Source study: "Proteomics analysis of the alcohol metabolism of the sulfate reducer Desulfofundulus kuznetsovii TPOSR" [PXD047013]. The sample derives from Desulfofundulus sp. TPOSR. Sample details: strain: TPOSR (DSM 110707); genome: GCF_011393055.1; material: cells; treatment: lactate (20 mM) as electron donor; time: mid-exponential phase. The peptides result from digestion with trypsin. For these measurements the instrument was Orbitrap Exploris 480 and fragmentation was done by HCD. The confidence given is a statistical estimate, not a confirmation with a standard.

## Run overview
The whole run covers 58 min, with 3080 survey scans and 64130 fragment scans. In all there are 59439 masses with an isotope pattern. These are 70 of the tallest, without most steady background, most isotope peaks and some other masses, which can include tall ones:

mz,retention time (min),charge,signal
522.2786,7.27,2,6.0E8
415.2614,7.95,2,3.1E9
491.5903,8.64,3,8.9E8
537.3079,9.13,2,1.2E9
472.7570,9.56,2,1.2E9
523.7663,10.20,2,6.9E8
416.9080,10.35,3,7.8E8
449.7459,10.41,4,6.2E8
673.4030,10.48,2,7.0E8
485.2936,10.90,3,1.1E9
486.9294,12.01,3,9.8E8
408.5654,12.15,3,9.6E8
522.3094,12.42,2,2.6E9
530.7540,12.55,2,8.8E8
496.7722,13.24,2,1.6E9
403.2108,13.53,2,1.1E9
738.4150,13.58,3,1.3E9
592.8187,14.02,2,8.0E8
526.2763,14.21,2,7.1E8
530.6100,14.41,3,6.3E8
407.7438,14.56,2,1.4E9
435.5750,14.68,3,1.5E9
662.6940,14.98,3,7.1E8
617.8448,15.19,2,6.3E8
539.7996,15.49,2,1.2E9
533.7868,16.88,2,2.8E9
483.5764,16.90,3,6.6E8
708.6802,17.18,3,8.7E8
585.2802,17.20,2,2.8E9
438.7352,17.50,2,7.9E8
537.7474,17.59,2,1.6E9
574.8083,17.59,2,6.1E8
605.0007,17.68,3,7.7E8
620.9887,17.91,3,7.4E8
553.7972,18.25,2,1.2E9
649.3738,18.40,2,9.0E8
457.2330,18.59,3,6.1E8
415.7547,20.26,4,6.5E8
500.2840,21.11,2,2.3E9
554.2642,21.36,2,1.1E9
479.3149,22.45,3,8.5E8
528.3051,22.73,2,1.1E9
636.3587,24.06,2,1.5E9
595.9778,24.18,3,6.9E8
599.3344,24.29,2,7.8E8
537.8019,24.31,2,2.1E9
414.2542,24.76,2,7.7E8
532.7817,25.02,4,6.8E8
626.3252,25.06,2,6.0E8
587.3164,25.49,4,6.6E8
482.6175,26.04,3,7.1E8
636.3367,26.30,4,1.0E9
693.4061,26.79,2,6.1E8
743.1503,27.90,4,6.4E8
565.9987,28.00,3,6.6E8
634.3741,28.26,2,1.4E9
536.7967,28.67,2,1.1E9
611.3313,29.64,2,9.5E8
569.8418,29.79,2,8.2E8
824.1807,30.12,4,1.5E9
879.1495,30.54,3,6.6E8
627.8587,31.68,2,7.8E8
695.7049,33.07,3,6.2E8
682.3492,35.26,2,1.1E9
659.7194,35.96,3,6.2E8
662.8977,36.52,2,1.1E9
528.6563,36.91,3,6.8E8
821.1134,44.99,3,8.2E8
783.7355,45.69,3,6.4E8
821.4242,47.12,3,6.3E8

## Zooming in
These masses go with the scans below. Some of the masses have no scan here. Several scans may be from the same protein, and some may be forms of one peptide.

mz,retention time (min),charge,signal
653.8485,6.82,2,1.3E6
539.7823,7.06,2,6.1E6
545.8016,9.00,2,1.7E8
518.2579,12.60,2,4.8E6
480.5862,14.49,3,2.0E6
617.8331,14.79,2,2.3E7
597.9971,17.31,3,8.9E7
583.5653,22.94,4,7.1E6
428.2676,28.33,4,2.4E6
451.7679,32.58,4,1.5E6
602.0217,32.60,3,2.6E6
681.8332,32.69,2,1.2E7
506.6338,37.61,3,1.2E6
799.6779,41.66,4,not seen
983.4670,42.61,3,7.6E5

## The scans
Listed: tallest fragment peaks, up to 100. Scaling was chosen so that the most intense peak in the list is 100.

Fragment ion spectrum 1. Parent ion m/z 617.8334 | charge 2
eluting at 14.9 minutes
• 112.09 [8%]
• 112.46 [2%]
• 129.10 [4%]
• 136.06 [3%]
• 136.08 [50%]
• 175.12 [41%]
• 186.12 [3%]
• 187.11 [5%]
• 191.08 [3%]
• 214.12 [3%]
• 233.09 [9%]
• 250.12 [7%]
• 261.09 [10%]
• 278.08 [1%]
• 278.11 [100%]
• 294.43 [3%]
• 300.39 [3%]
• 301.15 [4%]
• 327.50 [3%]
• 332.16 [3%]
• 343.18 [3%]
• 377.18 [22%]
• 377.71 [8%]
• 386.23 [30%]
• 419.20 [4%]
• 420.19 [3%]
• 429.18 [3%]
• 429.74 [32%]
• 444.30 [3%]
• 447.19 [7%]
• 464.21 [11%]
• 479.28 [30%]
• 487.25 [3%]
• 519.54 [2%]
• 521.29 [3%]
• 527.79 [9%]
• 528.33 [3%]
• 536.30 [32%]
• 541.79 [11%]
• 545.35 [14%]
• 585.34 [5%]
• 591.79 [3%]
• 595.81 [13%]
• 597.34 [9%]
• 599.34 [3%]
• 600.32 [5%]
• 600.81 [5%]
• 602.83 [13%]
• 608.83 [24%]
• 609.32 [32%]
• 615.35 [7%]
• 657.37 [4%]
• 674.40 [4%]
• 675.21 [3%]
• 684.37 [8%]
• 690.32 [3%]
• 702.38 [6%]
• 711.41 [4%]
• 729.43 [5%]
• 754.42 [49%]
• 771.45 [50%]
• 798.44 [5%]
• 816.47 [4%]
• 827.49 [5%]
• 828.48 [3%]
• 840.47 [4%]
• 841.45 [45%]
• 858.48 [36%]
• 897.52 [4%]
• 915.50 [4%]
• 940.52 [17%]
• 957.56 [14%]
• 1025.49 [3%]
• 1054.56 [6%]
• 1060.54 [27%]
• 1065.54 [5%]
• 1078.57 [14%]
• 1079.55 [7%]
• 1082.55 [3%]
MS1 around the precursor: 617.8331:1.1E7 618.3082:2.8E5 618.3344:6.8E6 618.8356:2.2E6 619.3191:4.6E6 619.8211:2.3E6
Rank 1: YNVSPETIRR, 0.99
Protein: Regulatory protein, gntR family (SAMN02745219_02865, A0A1M6KF79, Desulfofundulus thermosubterraneus)
Marked peaks: b2 (278.11), y6 (771.45), immonium Y (136.08), y6-NH3 (754.42), y7-NH3 (841.45), y1 (175.12), y7 (858.48), precursor-NH3 2+ (609.32), y9 2+ (536.30), y7 2+ (429.74), y8 2+ (479.28), y6 2+ (386.23), b9 (1060.54), precursor-H2O 2+ (608.83), b3 (377.18), y8-NH3 (940.52), y8 (957.56), y4 (545.35), b2-NH3 (261.09), int PETIR (597.34), y9-NH3 2+ (527.79), y6-NH3 2+ (377.71), immonium R-NH3 (112.09), b4-NH3 (447.19), a2 (250.12), y9-NH3 (1054.56), int VS (187.11), y5 (674.40), y5-NH3 (657.37), int NVS (301.15), y7-H2O (840.47), int NV-CO (186.12), int NV (214.12), y3 (444.30), y4-NH3 (528.33)

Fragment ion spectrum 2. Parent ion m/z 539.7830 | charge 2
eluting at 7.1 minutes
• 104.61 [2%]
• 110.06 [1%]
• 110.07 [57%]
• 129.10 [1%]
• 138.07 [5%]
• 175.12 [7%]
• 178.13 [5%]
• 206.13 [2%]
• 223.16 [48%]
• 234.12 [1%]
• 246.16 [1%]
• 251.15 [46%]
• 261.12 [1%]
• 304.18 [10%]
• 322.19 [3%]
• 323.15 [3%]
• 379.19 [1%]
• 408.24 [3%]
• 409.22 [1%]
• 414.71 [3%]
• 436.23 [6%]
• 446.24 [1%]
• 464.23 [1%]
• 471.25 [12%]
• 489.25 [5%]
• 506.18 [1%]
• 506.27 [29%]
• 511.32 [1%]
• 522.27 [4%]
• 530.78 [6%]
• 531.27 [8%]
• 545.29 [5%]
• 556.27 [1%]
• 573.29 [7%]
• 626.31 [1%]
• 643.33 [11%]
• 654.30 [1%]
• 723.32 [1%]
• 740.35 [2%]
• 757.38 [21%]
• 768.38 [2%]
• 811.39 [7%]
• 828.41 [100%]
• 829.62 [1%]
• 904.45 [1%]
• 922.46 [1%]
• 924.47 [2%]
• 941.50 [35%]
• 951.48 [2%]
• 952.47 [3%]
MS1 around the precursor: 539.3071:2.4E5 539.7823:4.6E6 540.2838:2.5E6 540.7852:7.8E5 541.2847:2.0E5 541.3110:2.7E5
Rank 1: HLANHPYAR, 0.99
Protein: 3'-phosphate/5'-hydroxy nucleic acid ligase (SAMN02745219_00991, A0A1M6DNX5, Desulfofundulus thermosubterraneus)
Marked peaks: y7 (828.41), immonium H (110.07), a2 (223.16), b2 (251.15), y8 (941.50), y4 (506.27), y6 (757.38), y8 2+ (471.25), y5 (643.33), b3-H2O (304.18), precursor-NH3 2+ (531.27), b5 (573.29), y1 (175.12), y7-NH3 (811.39), precursor-H2O 2+ (530.78), b4 (436.23), a5 (545.29), y4-NH3 (489.25), b3 (322.19), y7 2+ (414.71), int ANH (323.15), a4 (408.24), y8-NH3 (924.47), y6-NH3 (740.35), y2 (246.16), b8 (904.45), y3 (409.22), y6 2+ (379.19), int PY (261.12), b5-NH3 (556.27), y5-NH3 (626.31)

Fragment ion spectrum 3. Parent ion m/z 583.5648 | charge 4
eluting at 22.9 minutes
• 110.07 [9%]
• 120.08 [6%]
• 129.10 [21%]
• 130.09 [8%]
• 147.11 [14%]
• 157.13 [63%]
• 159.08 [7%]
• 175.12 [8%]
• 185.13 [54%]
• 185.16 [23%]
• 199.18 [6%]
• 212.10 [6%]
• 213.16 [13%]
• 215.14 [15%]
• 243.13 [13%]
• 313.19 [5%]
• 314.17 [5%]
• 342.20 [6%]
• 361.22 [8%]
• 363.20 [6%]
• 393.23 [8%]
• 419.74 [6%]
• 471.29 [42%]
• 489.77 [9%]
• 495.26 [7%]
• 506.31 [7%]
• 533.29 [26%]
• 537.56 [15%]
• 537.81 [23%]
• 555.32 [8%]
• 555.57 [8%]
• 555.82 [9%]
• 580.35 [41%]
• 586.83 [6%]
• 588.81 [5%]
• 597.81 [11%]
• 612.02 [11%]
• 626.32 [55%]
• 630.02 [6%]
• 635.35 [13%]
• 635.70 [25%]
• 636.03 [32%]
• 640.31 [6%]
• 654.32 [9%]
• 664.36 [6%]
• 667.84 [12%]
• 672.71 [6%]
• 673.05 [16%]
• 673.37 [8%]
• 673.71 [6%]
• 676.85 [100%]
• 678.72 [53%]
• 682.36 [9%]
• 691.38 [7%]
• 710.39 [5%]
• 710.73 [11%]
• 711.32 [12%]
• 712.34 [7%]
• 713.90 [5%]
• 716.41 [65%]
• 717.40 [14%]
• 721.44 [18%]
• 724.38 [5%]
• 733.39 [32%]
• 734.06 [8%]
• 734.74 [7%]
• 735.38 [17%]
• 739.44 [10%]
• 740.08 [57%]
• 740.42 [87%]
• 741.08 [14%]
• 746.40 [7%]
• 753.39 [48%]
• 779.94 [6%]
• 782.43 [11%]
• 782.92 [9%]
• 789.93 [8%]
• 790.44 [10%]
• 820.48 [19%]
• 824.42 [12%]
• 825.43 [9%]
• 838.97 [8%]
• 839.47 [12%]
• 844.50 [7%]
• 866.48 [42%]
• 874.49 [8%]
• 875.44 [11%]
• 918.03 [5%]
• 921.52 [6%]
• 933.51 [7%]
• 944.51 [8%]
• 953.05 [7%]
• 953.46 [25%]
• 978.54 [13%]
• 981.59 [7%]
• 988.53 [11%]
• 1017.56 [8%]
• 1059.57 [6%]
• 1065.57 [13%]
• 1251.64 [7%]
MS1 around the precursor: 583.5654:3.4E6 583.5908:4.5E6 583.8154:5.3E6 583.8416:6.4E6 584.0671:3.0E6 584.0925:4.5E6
Rank 1: IAGSHSTVLITGESGTGKEIFAR, 0.99
Protein: Transcriptional regulator containing PAS, AAA-type ATPase, and DNA-binding Fis domains (SAMN02745219_00106, A0A1M6AD35, Desulfofundulus thermosubterraneus)
Marked peaks: y13 2+ (676.85), a2 (157.13), y12 2+ (626.32), b2 (185.13), b8 (753.39), b9 (866.48), y14 2+ (733.39), y10 2+ (533.29), b8-H2O (735.38), y9 (978.54), y5 (635.35), y10 (1065.57), y16 2+ (839.47), y13-H2O 2+ (667.84), y11 2+ (597.81), y15 2+ M+1 (790.44), immonium H (110.07), b7 (654.32), y9 2+ (489.77), y3 (393.23), y15 2+ (789.93), y1 (175.12), y4 (506.31), y18 2+ (933.51), y12 (1251.64), y8 (921.52), immonium F (120.08), y14-H2O 2+ (724.38), y11-H2O 2+ (588.81)

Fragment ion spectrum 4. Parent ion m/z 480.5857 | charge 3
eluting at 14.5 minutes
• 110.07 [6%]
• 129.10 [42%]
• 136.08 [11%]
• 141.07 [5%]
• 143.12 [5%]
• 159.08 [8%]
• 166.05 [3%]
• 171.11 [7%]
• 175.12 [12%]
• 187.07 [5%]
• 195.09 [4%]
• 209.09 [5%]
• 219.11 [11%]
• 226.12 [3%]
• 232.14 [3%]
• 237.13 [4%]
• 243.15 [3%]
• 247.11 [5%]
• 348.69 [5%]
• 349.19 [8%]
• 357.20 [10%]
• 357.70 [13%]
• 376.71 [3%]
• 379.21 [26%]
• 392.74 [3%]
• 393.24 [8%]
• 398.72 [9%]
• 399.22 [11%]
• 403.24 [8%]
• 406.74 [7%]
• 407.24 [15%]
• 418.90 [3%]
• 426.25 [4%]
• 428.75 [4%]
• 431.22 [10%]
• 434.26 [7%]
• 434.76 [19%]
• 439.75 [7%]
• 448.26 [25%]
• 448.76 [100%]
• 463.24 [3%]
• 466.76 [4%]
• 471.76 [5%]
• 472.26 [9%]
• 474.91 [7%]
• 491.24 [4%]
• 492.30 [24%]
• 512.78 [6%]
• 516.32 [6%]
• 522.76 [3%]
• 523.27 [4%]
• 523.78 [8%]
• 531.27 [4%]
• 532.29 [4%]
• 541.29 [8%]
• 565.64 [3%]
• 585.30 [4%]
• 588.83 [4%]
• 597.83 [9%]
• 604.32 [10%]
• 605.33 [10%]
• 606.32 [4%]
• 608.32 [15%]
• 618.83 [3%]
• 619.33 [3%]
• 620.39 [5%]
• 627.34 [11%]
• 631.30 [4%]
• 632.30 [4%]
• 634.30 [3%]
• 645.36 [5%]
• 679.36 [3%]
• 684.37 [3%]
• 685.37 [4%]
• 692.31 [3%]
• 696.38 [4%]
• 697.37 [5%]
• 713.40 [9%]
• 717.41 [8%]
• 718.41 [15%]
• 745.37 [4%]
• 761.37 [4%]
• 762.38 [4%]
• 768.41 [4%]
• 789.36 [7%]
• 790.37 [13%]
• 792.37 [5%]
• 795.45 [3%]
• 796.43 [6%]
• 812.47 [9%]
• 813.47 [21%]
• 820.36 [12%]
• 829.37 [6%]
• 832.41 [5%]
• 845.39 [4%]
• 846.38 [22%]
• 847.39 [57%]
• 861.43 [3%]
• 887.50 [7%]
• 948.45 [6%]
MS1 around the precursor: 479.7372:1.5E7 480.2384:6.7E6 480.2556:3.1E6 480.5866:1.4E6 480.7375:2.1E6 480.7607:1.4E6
Rank 1: GEYREGQKIFGR, 0.99
Protein: Regulatory protein, gntR family (SAMN02745219_02865, A0A1M6KF79, Desulfofundulus thermosubterraneus)
Marked peaks: y3 (379.21), y4 (492.30), b7 (820.36), y1 (175.12), y10 2+ (627.34), immonium Y (136.08), a2 (159.08), y7 2+ (403.24), precursor-NH3 3+ (474.91), b8 (948.45), y5 (620.39), b2 (187.07), a7 (792.37), b9 2+ (531.27), b9-NH3 2+ M+1 (523.27), b6 (692.31), b9-NH3 2+ (522.76), y10-NH3 2+ M+1 (619.33), y10-NH3 2+ (618.83), y2 (232.14)

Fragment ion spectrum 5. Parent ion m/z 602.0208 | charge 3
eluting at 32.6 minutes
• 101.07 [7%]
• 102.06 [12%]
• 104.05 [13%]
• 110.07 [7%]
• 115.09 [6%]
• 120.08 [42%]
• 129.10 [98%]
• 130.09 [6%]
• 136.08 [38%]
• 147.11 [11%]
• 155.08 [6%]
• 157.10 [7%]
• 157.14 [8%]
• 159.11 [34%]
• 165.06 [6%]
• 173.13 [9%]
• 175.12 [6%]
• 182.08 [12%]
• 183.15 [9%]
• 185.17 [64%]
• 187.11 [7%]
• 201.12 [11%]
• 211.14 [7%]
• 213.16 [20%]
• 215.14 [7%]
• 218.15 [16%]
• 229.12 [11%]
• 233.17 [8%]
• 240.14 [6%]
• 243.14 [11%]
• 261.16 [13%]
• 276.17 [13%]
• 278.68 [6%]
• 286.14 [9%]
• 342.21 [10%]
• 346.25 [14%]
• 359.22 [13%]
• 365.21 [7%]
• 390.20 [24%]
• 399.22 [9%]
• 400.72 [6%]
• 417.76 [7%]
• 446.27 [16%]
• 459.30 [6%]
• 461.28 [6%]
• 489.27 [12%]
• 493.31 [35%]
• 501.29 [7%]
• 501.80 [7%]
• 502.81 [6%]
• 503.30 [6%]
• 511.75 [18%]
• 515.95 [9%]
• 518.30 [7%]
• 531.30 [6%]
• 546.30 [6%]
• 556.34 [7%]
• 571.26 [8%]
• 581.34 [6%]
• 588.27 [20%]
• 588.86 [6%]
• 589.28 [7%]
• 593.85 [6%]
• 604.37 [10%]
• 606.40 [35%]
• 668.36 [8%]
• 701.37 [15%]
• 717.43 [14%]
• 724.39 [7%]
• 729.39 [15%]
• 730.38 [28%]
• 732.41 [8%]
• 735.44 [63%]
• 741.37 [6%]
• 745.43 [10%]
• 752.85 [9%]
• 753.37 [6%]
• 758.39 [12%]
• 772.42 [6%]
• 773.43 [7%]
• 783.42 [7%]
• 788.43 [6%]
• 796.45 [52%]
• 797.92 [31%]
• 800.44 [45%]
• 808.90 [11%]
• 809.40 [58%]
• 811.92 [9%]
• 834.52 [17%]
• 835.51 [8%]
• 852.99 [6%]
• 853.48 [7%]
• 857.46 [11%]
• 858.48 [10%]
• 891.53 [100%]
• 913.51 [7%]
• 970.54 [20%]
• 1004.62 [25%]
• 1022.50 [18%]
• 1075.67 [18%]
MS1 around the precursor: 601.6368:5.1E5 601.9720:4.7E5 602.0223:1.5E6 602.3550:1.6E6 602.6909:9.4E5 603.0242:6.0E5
Rank 1: VIKEMQALGVELFKAK, 0.99
Protein: 3'-phosphate/5'-hydroxy nucleic acid ligase (SAMN02745219_00991, A0A1M6DNX5, Desulfofundulus thermosubterraneus)
Marked peaks: y8 (891.53), y1-H2O (129.10), a2 (185.17), y6 (735.44), y14 2+ (796.45), b7 (800.44), immonium F (120.08), y4 (493.31), y5 (606.40), y9 (1004.62), int ELF (390.20), b2 (213.16), b9 (970.54), y10 (1075.67), y7 (834.52), y2 (218.15), y8 2+ (446.27), y6-H2O (717.43), y3 (346.25), int LF (261.16), y6-H2O 2+ (359.22), immonium M (104.05), int FK (276.17), int VELF (489.27), immonium E (102.06), y2-NH3 (201.12), int VE (229.12), y1 (147.11), int EL (243.14), int VEL (342.21), int GVE (286.14), int LGVE (399.22), int LF-CO (233.17), y13 2+ (732.41), immonium Q (101.07), b7-NH3 (783.42), int ELFK (518.30), y7 2+ (417.76), b6 2+ (365.21), int GV (157.10), int EL-CO (215.14), y9 2+ (502.81), y11-NH3 2+ (593.85), b7 2+ (400.72), y15 2+ (852.99), y1-NH3 (130.09)

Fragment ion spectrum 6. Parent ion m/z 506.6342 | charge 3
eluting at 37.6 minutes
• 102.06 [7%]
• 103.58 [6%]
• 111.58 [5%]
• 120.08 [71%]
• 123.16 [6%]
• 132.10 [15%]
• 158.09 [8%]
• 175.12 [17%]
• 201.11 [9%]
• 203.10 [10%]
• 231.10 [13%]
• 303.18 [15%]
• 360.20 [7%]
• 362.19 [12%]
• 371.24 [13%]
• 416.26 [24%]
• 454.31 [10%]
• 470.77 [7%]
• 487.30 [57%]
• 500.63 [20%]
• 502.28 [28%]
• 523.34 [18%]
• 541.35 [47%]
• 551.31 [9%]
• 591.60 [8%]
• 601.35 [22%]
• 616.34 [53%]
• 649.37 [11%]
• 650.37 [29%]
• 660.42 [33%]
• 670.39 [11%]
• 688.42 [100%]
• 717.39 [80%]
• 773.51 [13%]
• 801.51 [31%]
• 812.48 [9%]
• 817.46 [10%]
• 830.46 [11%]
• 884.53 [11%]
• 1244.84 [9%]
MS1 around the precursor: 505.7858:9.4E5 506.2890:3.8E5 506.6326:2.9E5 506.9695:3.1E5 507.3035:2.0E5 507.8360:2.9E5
Rank 1: RLLASFLTEALQR, 0.99
Protein: Heat-inducible transcription repressor HrcA (SAMN02745219_00600, A0A1M6C5E5, Desulfofundulus thermosubterraneus)
Marked peaks: b6 (688.42), y6 (717.39), immonium F (120.08), y4 (487.30), y5 (616.34), b5 (541.35), a6 (660.42), b7 (801.51), y3 (416.26), precursor-H2O 3+ (500.63), b5-H2O (523.34), y1 (175.12), y2 (303.18), a7 (773.51), int TE (231.10), b8-H2O (884.53), y7 (830.46), b6-H2O (670.39), b4 (454.31), int TE-CO (203.10), y1-NH3 (158.09), immonium E (102.06)

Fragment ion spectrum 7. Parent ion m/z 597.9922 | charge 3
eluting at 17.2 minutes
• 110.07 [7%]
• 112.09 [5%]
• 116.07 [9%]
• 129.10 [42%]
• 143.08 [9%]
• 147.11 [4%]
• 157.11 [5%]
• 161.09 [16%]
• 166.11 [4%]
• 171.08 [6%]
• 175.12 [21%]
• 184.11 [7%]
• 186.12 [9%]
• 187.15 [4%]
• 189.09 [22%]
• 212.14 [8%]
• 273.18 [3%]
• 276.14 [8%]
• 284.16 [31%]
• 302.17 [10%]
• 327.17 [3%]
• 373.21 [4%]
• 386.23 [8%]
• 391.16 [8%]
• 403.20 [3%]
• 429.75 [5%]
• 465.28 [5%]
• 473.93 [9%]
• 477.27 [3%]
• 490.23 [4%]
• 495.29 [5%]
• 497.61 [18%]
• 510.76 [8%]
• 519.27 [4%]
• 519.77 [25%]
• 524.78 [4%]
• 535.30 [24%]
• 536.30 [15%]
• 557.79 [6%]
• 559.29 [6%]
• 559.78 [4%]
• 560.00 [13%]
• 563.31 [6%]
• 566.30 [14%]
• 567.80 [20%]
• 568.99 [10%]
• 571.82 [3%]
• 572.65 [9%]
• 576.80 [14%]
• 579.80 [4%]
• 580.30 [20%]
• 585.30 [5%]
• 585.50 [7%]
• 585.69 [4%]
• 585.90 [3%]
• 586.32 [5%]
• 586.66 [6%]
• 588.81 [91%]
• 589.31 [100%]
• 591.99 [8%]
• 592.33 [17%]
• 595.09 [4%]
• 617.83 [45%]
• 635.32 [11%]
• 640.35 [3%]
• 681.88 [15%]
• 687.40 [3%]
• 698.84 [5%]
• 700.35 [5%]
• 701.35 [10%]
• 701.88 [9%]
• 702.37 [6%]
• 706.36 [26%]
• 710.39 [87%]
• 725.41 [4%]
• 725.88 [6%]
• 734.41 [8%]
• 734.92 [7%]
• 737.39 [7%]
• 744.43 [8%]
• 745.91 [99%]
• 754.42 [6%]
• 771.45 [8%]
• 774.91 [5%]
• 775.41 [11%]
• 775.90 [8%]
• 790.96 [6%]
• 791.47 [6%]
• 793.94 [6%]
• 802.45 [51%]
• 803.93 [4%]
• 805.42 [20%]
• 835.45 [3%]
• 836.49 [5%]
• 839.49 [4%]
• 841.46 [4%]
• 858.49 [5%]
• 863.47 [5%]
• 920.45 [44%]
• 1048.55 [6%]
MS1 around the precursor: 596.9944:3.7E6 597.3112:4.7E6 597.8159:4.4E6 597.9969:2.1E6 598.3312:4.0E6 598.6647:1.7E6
Against scan 1, this peptide measures about 557.30 Da heavier. Recurring here: scan 1's y1, y6, y6 2+, y7, y7 2+ and y9 2+.
Rank 1: STLAGKYNVSPETIRR, 0.90
Protein: Regulatory protein, gntR family (SAMN02745219_02865, A0A1M6KF79, Desulfofundulus thermosubterraneus)
Marked peaks: y13 2+ (745.91), y12 2+ (710.39), y14 2+ (802.45), y10 2+ (617.83), b3-H2O (284.16), y14 3+ (535.30), b2 (189.09), y1 (175.12), y13 3+ (497.61), precursor-NH3 3+ (592.33), a2 (161.09), y11 2+ (681.88), y9 2+ (536.30), b3 (302.17), y15 3+ (568.99), y12-NH3 2+ (701.88), y6 2+ (386.23), precursor-H2O 3+ (591.99), y6 (771.45), y13-NH3 2+ (737.39), b2-H2O (171.08), y14-NH3 2+ (793.94), y6-NH3 (754.42), y7 (858.49), y7 2+ (429.75), immonium R-NH3 (112.09), y1-H2O (157.11), y2 2+ (166.11), b4 (373.21), y7-NH3 (841.46), y4 2+ (273.18), b8 (835.45)

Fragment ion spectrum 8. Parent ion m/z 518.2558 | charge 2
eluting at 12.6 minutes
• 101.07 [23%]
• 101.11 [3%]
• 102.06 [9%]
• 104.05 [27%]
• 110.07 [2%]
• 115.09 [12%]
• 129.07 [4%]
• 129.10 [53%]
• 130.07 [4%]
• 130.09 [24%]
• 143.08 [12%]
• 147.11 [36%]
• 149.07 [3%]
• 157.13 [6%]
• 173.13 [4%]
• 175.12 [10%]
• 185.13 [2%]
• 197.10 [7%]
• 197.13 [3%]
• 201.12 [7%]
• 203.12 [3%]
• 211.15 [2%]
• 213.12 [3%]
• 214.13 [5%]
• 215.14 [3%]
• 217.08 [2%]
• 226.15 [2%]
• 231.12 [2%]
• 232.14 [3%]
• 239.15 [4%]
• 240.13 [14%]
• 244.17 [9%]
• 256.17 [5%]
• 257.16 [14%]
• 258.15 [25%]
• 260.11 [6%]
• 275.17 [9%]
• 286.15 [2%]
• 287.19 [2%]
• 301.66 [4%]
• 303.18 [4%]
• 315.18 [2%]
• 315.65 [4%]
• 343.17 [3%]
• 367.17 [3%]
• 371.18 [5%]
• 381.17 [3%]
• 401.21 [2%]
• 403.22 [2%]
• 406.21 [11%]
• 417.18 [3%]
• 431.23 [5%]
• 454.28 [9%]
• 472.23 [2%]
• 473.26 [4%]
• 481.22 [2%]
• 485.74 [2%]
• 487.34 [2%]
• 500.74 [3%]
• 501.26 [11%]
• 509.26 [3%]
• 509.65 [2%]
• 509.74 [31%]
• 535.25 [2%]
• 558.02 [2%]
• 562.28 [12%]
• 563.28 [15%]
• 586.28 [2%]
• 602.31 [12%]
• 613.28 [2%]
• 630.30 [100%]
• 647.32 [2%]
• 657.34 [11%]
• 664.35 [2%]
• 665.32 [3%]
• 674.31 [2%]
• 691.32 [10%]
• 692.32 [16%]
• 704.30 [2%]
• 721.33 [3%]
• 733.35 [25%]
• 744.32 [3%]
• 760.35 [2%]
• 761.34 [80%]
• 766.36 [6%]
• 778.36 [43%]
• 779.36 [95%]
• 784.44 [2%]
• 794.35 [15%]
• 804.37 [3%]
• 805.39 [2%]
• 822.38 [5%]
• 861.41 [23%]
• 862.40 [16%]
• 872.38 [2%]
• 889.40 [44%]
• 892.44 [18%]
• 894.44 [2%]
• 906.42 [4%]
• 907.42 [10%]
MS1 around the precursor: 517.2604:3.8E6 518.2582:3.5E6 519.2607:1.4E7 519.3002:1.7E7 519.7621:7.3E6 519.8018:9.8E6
Rank 1: GRTWEMQK, 0.99
Protein: Molybdopterin oxidoreductase Fe4S4 domain-containing protein (SAMN02745219_03253, A0A1M6LVR9, Desulfofundulus thermosubterraneus)
Marked peaks: b5 (630.30), b6 (761.34), y1-H2O (129.10), b7 (889.40), y1 (147.11), precursor-NH3 2+ (509.74), immonium M (104.05), a6 (733.35), y2-NH3 (258.15), y1-NH3 (130.09), immonium Q (101.07), a7 (861.41), y2-H2O (257.16), a5 (602.31), y3 (406.21), b4 (501.26), y2 (275.17), immonium E (102.06), b2-NH3 (197.10), int MQ (260.11), b2 (214.13), y6 (822.38), b5 2+ (315.65), a4 (473.26), b6 2+ (381.17), precursor-H2O 2+ (509.26), b6-NH3 (744.32), y6-H2O (804.37), int TWE (417.18), y5 (721.33), immonium K (101.11), b5-NH3 (613.28), y4 (535.25), b3 (315.18), a3 (287.19), b7-NH3 (872.38), y5-NH3 (704.30)

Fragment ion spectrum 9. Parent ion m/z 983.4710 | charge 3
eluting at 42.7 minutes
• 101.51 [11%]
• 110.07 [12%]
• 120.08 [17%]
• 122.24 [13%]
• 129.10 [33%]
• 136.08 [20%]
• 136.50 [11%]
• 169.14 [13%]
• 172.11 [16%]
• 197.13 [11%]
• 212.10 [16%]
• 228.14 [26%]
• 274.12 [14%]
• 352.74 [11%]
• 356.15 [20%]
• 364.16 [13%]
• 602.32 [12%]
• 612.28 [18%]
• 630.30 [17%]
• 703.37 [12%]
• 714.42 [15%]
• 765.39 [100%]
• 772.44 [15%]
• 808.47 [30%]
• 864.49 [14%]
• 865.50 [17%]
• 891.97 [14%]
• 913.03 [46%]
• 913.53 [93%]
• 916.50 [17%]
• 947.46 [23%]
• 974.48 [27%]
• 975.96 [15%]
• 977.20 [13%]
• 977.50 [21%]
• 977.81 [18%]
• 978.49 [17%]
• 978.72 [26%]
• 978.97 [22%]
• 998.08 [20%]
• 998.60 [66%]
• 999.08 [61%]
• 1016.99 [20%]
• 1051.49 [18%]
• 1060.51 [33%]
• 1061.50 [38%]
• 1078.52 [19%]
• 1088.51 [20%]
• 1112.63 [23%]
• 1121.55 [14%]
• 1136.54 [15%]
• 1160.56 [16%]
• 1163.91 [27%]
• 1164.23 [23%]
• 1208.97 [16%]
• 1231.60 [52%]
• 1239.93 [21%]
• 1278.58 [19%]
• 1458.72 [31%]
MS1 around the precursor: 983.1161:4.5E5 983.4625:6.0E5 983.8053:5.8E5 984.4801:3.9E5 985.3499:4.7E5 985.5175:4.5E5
Rank 1: no confident match

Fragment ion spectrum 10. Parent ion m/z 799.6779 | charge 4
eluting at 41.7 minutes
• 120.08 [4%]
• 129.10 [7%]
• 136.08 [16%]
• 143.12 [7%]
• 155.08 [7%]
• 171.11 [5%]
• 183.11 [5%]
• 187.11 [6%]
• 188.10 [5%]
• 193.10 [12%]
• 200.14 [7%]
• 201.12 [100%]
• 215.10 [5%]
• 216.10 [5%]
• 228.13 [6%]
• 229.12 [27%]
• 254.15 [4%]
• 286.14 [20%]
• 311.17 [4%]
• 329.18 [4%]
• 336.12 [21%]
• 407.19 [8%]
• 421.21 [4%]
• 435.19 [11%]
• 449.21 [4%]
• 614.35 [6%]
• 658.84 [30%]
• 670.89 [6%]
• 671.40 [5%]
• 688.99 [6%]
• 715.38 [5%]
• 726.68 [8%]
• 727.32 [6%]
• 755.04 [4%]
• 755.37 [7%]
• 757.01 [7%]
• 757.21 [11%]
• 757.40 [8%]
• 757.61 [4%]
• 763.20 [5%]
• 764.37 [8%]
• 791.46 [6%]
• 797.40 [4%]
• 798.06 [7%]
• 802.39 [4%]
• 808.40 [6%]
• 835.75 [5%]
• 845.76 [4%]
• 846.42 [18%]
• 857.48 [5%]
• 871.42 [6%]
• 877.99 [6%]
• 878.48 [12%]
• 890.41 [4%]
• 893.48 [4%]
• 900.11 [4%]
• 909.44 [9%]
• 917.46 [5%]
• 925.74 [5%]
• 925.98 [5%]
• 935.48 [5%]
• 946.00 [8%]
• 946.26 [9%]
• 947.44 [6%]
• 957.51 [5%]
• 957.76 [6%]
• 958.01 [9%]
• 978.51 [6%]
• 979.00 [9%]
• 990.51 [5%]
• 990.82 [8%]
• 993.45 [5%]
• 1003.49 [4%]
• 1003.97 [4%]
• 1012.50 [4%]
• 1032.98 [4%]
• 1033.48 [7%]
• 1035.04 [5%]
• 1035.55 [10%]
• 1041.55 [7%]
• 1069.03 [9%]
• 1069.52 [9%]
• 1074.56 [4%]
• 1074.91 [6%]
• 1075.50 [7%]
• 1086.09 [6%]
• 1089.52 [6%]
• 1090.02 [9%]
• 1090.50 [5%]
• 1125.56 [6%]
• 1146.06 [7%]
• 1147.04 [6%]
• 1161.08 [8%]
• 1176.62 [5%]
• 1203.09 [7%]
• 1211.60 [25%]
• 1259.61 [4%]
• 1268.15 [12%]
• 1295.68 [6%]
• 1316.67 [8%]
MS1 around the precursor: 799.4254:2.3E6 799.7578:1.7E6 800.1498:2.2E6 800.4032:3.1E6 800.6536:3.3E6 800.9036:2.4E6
Rank 1: no confident match

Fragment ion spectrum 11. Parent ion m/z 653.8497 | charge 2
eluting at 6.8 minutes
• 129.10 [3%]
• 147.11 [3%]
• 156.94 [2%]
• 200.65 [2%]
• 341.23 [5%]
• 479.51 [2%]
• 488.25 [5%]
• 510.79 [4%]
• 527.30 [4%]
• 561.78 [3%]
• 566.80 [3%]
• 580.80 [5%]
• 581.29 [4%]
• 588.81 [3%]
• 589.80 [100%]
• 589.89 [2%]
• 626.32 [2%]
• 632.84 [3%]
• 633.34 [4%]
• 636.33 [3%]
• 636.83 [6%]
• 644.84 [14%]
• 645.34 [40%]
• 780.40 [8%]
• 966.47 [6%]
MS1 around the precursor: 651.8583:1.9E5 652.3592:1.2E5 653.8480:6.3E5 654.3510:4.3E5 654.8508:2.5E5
Rank 1: IARGEYREGQK, 0.99
Protein: Regulatory protein, gntR family (SAMN02745219_02865, A0A1M6KF79, Desulfofundulus thermosubterraneus)
Marked peaks: precursor-NH3 2+ (645.34), precursor-H2O 2+ (644.84), y6 (780.40), y8 (966.47), b8 2+ (488.25), b10 2+ (580.80), b3 (341.23), b5 (527.30), y1-H2O (129.10), y9 2+ (561.78), y1 (147.11)

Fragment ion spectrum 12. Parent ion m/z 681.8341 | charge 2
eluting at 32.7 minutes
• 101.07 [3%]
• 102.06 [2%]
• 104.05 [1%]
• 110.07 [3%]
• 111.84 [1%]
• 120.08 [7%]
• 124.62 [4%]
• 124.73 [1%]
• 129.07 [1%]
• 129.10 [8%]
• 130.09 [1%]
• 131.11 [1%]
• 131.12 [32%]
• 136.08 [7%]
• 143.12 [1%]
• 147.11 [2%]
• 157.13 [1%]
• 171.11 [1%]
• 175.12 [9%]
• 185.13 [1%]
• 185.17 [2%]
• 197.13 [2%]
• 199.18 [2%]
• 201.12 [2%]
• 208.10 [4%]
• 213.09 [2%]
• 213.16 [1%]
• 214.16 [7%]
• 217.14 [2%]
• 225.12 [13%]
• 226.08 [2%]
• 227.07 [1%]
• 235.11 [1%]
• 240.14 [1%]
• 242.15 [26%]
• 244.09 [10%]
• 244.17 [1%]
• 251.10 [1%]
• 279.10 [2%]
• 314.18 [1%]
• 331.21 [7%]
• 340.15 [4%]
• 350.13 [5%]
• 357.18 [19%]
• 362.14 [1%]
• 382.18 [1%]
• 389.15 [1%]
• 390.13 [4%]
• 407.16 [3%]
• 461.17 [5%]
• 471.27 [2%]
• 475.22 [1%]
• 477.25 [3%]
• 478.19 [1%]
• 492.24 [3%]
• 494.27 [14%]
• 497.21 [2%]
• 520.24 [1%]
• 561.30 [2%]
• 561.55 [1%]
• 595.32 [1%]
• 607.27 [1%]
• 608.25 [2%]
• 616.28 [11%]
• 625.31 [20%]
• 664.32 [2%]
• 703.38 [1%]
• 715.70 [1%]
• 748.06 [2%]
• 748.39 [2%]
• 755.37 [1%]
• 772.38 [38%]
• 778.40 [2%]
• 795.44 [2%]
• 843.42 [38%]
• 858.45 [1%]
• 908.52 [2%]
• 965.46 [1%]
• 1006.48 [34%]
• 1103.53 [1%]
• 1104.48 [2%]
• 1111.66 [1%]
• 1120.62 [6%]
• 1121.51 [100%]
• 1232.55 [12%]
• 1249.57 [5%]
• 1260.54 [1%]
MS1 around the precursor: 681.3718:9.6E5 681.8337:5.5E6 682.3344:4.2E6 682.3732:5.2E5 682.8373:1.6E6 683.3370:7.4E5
Rank 1: LQDYAFMYGVR, 0.99
Protein: Molybdopterin oxidoreductase Fe4S4 domain-containing protein (SAMN02745219_03253, A0A1M6LVR9, Desulfofundulus thermosubterraneus)
Marked peaks: y9 (1121.51), y7 (843.42), y6 (772.38), y8 (1006.48), b2 (242.15), y5 (625.31), b3 (357.18), y4 (494.27), b2-NH3 (225.12), y10-NH3 (1232.55), y10-H2O 2+ (616.28), int QD (244.09), y1 (175.12), immonium Y (136.08), y3 (331.21), a2 (214.16), immonium F (120.08), int DYA (350.13), y10 (1249.57), b3-NH3 (340.15), int QDY (407.16), immonium Q (101.07), a4 (492.24), y4-NH3 (477.25), int DY (279.10), y9-NH3 (1104.48), int DYAF (497.21), immonium M (104.05), int QDYA (478.19), y3-NH3 (314.18), int DY-CO (251.10), b4 (520.24), int YA (235.11), int YAF (382.18)

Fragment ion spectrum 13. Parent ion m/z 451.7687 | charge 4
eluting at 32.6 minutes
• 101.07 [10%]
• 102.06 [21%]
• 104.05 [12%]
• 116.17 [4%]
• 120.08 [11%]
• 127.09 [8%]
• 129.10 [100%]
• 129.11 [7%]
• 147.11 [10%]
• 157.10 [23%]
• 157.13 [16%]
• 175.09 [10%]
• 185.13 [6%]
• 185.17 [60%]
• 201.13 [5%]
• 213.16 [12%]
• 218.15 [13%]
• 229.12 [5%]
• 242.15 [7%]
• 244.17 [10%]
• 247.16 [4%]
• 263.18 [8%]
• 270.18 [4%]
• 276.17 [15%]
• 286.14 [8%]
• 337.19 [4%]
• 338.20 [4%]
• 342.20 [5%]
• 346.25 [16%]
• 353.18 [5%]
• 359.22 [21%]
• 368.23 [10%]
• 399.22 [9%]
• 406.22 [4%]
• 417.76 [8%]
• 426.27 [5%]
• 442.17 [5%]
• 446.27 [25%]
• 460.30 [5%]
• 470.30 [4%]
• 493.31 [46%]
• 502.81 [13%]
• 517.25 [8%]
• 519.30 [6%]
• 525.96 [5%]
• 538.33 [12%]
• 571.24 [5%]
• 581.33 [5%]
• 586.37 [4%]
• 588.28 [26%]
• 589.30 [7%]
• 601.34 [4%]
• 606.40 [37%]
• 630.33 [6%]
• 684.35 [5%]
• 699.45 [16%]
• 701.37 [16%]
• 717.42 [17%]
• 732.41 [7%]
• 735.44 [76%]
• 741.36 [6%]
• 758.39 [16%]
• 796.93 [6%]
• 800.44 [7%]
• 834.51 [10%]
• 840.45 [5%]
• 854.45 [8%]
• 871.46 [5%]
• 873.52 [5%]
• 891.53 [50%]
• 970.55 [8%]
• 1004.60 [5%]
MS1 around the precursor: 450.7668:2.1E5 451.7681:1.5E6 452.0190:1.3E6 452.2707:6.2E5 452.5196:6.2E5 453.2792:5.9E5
Same neutral mass as scan 5, at another charge and at about the same time. The peaks in common include that scan's y5, y6, y7, y7 2+, y8, y8 2+, y9 2+ and y13 2+.
Rank 1: VIKEMQALGVELFKAK, 0.99
Protein: 3'-phosphate/5'-hydroxy nucleic acid ligase (SAMN02745219_00991, A0A1M6DNX5, Desulfofundulus thermosubterraneus)
Marked peaks: y1-H2O (129.10), y6 (735.44), a2 (185.17), y8 (891.53), y4 (493.31), y5 (606.40), y8 2+ (446.27), int GV (157.10), y10 3+ (359.22), immonium E (102.06), y6-H2O (717.42), y3 (346.25), int FK (276.17), y9 2+ (502.81), y2 (218.15), b2 (213.16), immonium M (104.05), y10 2+ (538.33), immonium F (120.08), immonium Q (101.07), y7 (834.51), y1 (147.11), y6 2+ (368.23), int LGVE (399.22), int GVE (286.14), b9 (970.55), y7 2+ (417.76), int KEMQ (517.25), b7 (800.44), int ALG (242.15), y13 2+ (732.41), int VEL (342.20), int LFKA (460.30), int VE (229.12), y2-NH3 (201.13), y8-H2O (873.52), b4 (470.30), b5 (601.34), y4 2+ (247.16), int LGV (270.18)

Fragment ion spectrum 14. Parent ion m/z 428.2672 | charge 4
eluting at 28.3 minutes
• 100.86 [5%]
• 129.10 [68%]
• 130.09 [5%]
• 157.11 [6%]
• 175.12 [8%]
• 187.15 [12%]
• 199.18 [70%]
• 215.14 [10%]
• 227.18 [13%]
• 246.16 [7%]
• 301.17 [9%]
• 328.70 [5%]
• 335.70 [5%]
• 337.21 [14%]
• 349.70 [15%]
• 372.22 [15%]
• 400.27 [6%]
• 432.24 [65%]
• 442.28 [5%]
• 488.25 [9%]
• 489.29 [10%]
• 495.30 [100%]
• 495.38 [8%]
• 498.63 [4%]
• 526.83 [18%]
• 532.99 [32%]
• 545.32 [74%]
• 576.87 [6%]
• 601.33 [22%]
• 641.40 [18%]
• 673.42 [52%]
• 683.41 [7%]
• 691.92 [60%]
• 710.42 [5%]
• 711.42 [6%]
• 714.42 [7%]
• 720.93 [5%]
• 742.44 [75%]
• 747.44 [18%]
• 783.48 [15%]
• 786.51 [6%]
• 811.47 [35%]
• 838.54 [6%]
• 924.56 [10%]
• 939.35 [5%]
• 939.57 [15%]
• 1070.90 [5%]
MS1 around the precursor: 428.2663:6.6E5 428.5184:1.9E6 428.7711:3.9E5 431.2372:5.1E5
Rank 1: IITTERLPIKIWAR, 0.99
Protein: 3'-phosphate/5'-hydroxy nucleic acid ligase (SAMN02745219_00991, A0A1M6DNX5, Desulfofundulus thermosubterraneus)
Marked peaks: y12 3+ (495.30), y12 2+ (742.44), y4 (545.32), a2 (199.18), y3 (432.24), y11 2+ (691.92), y5 (673.42), y13 3+ (532.99), y10 2+ (641.40), y5 2+ (337.21), b2 (227.18), int IT-CO (187.15), int IT (215.14), b8 (924.56), int TTER (488.25), y1 (175.12), y2 (246.16), y11-NH3 2+ (683.41), b6 (714.42), y9 2+ (576.87), y6 (786.51), y1-H2O (157.11), y5-NH3 2+ (328.70), y7 2+ (442.28)

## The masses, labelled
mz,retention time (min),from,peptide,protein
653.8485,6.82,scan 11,IARGEYREGQK,"Regulatory protein, gntR family (A0A1M6KF79)"
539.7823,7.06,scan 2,HLANHPYAR,3'-phosphate/5'-hydroxy nucleic acid ligase (A0A1M6DNX5)
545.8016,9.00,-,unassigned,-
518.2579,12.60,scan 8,GRTWEMQK,Molybdopterin oxidoreductase Fe4S4 domain-containing protein (A0A1M6LVR9)
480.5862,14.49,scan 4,GEYREGQKIFGR,"Regulatory protein, gntR family (A0A1M6KF79)"
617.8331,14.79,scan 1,YNVSPETIRR,"Regulatory protein, gntR family (A0A1M6KF79)"
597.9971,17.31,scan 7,STLAGKYNVSPETIRR,"Regulatory protein, gntR family (A0A1M6KF79)"
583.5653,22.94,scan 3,IAGSHSTVLITGESGTGKEIFAR,"Transcriptional regulator containing PAS, AAA-type ATPase, and DNA-binding Fis domains (A0A1M6AD35)"
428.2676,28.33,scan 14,IITTERLPIKIWAR,3'-phosphate/5'-hydroxy nucleic acid ligase (A0A1M6DNX5)
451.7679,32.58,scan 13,VIKEMQALGVELFKAK,3'-phosphate/5'-hydroxy nucleic acid ligase (A0A1M6DNX5)
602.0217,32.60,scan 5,VIKEMQALGVELFKAK,3'-phosphate/5'-hydroxy nucleic acid ligase (A0A1M6DNX5)
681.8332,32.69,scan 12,LQDYAFMYGVR,Molybdopterin oxidoreductase Fe4S4 domain-containing protein (A0A1M6LVR9)
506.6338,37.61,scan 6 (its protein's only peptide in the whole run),RLLASFLTEALQR,Heat-inducible transcription repressor HrcA (A0A1M6C5E5) (rests on one peptide)
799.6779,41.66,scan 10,unassigned,-
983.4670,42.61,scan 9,unassigned,-

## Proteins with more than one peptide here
- Scans 1, 4, 7 and 11: 4 peptides of Regulatory protein, gntR family (SAMN02745219_02865, A0A1M6KF79, Desulfofundulus thermosubterraneus). These scans cover residues 23-53 of its 212 residues.
- Scans 2, 5, 13 and 14: 3 peptides of 3'-phosphate/5'-hydroxy nucleic acid ligase (SAMN02745219_00991, A0A1M6DNX5, Desulfofundulus thermosubterraneus). These scans cover residues 3-16, 28-36 and 329-344 of its 384 residues.
- Scans 8 and 12: 2 peptides of Molybdopterin oxidoreductase Fe4S4 domain-containing protein (SAMN02745219_03253, A0A1M6LVR9, Desulfofundulus thermosubterraneus). These scans cover residues 111-121 and 215-222 of its 311 residues.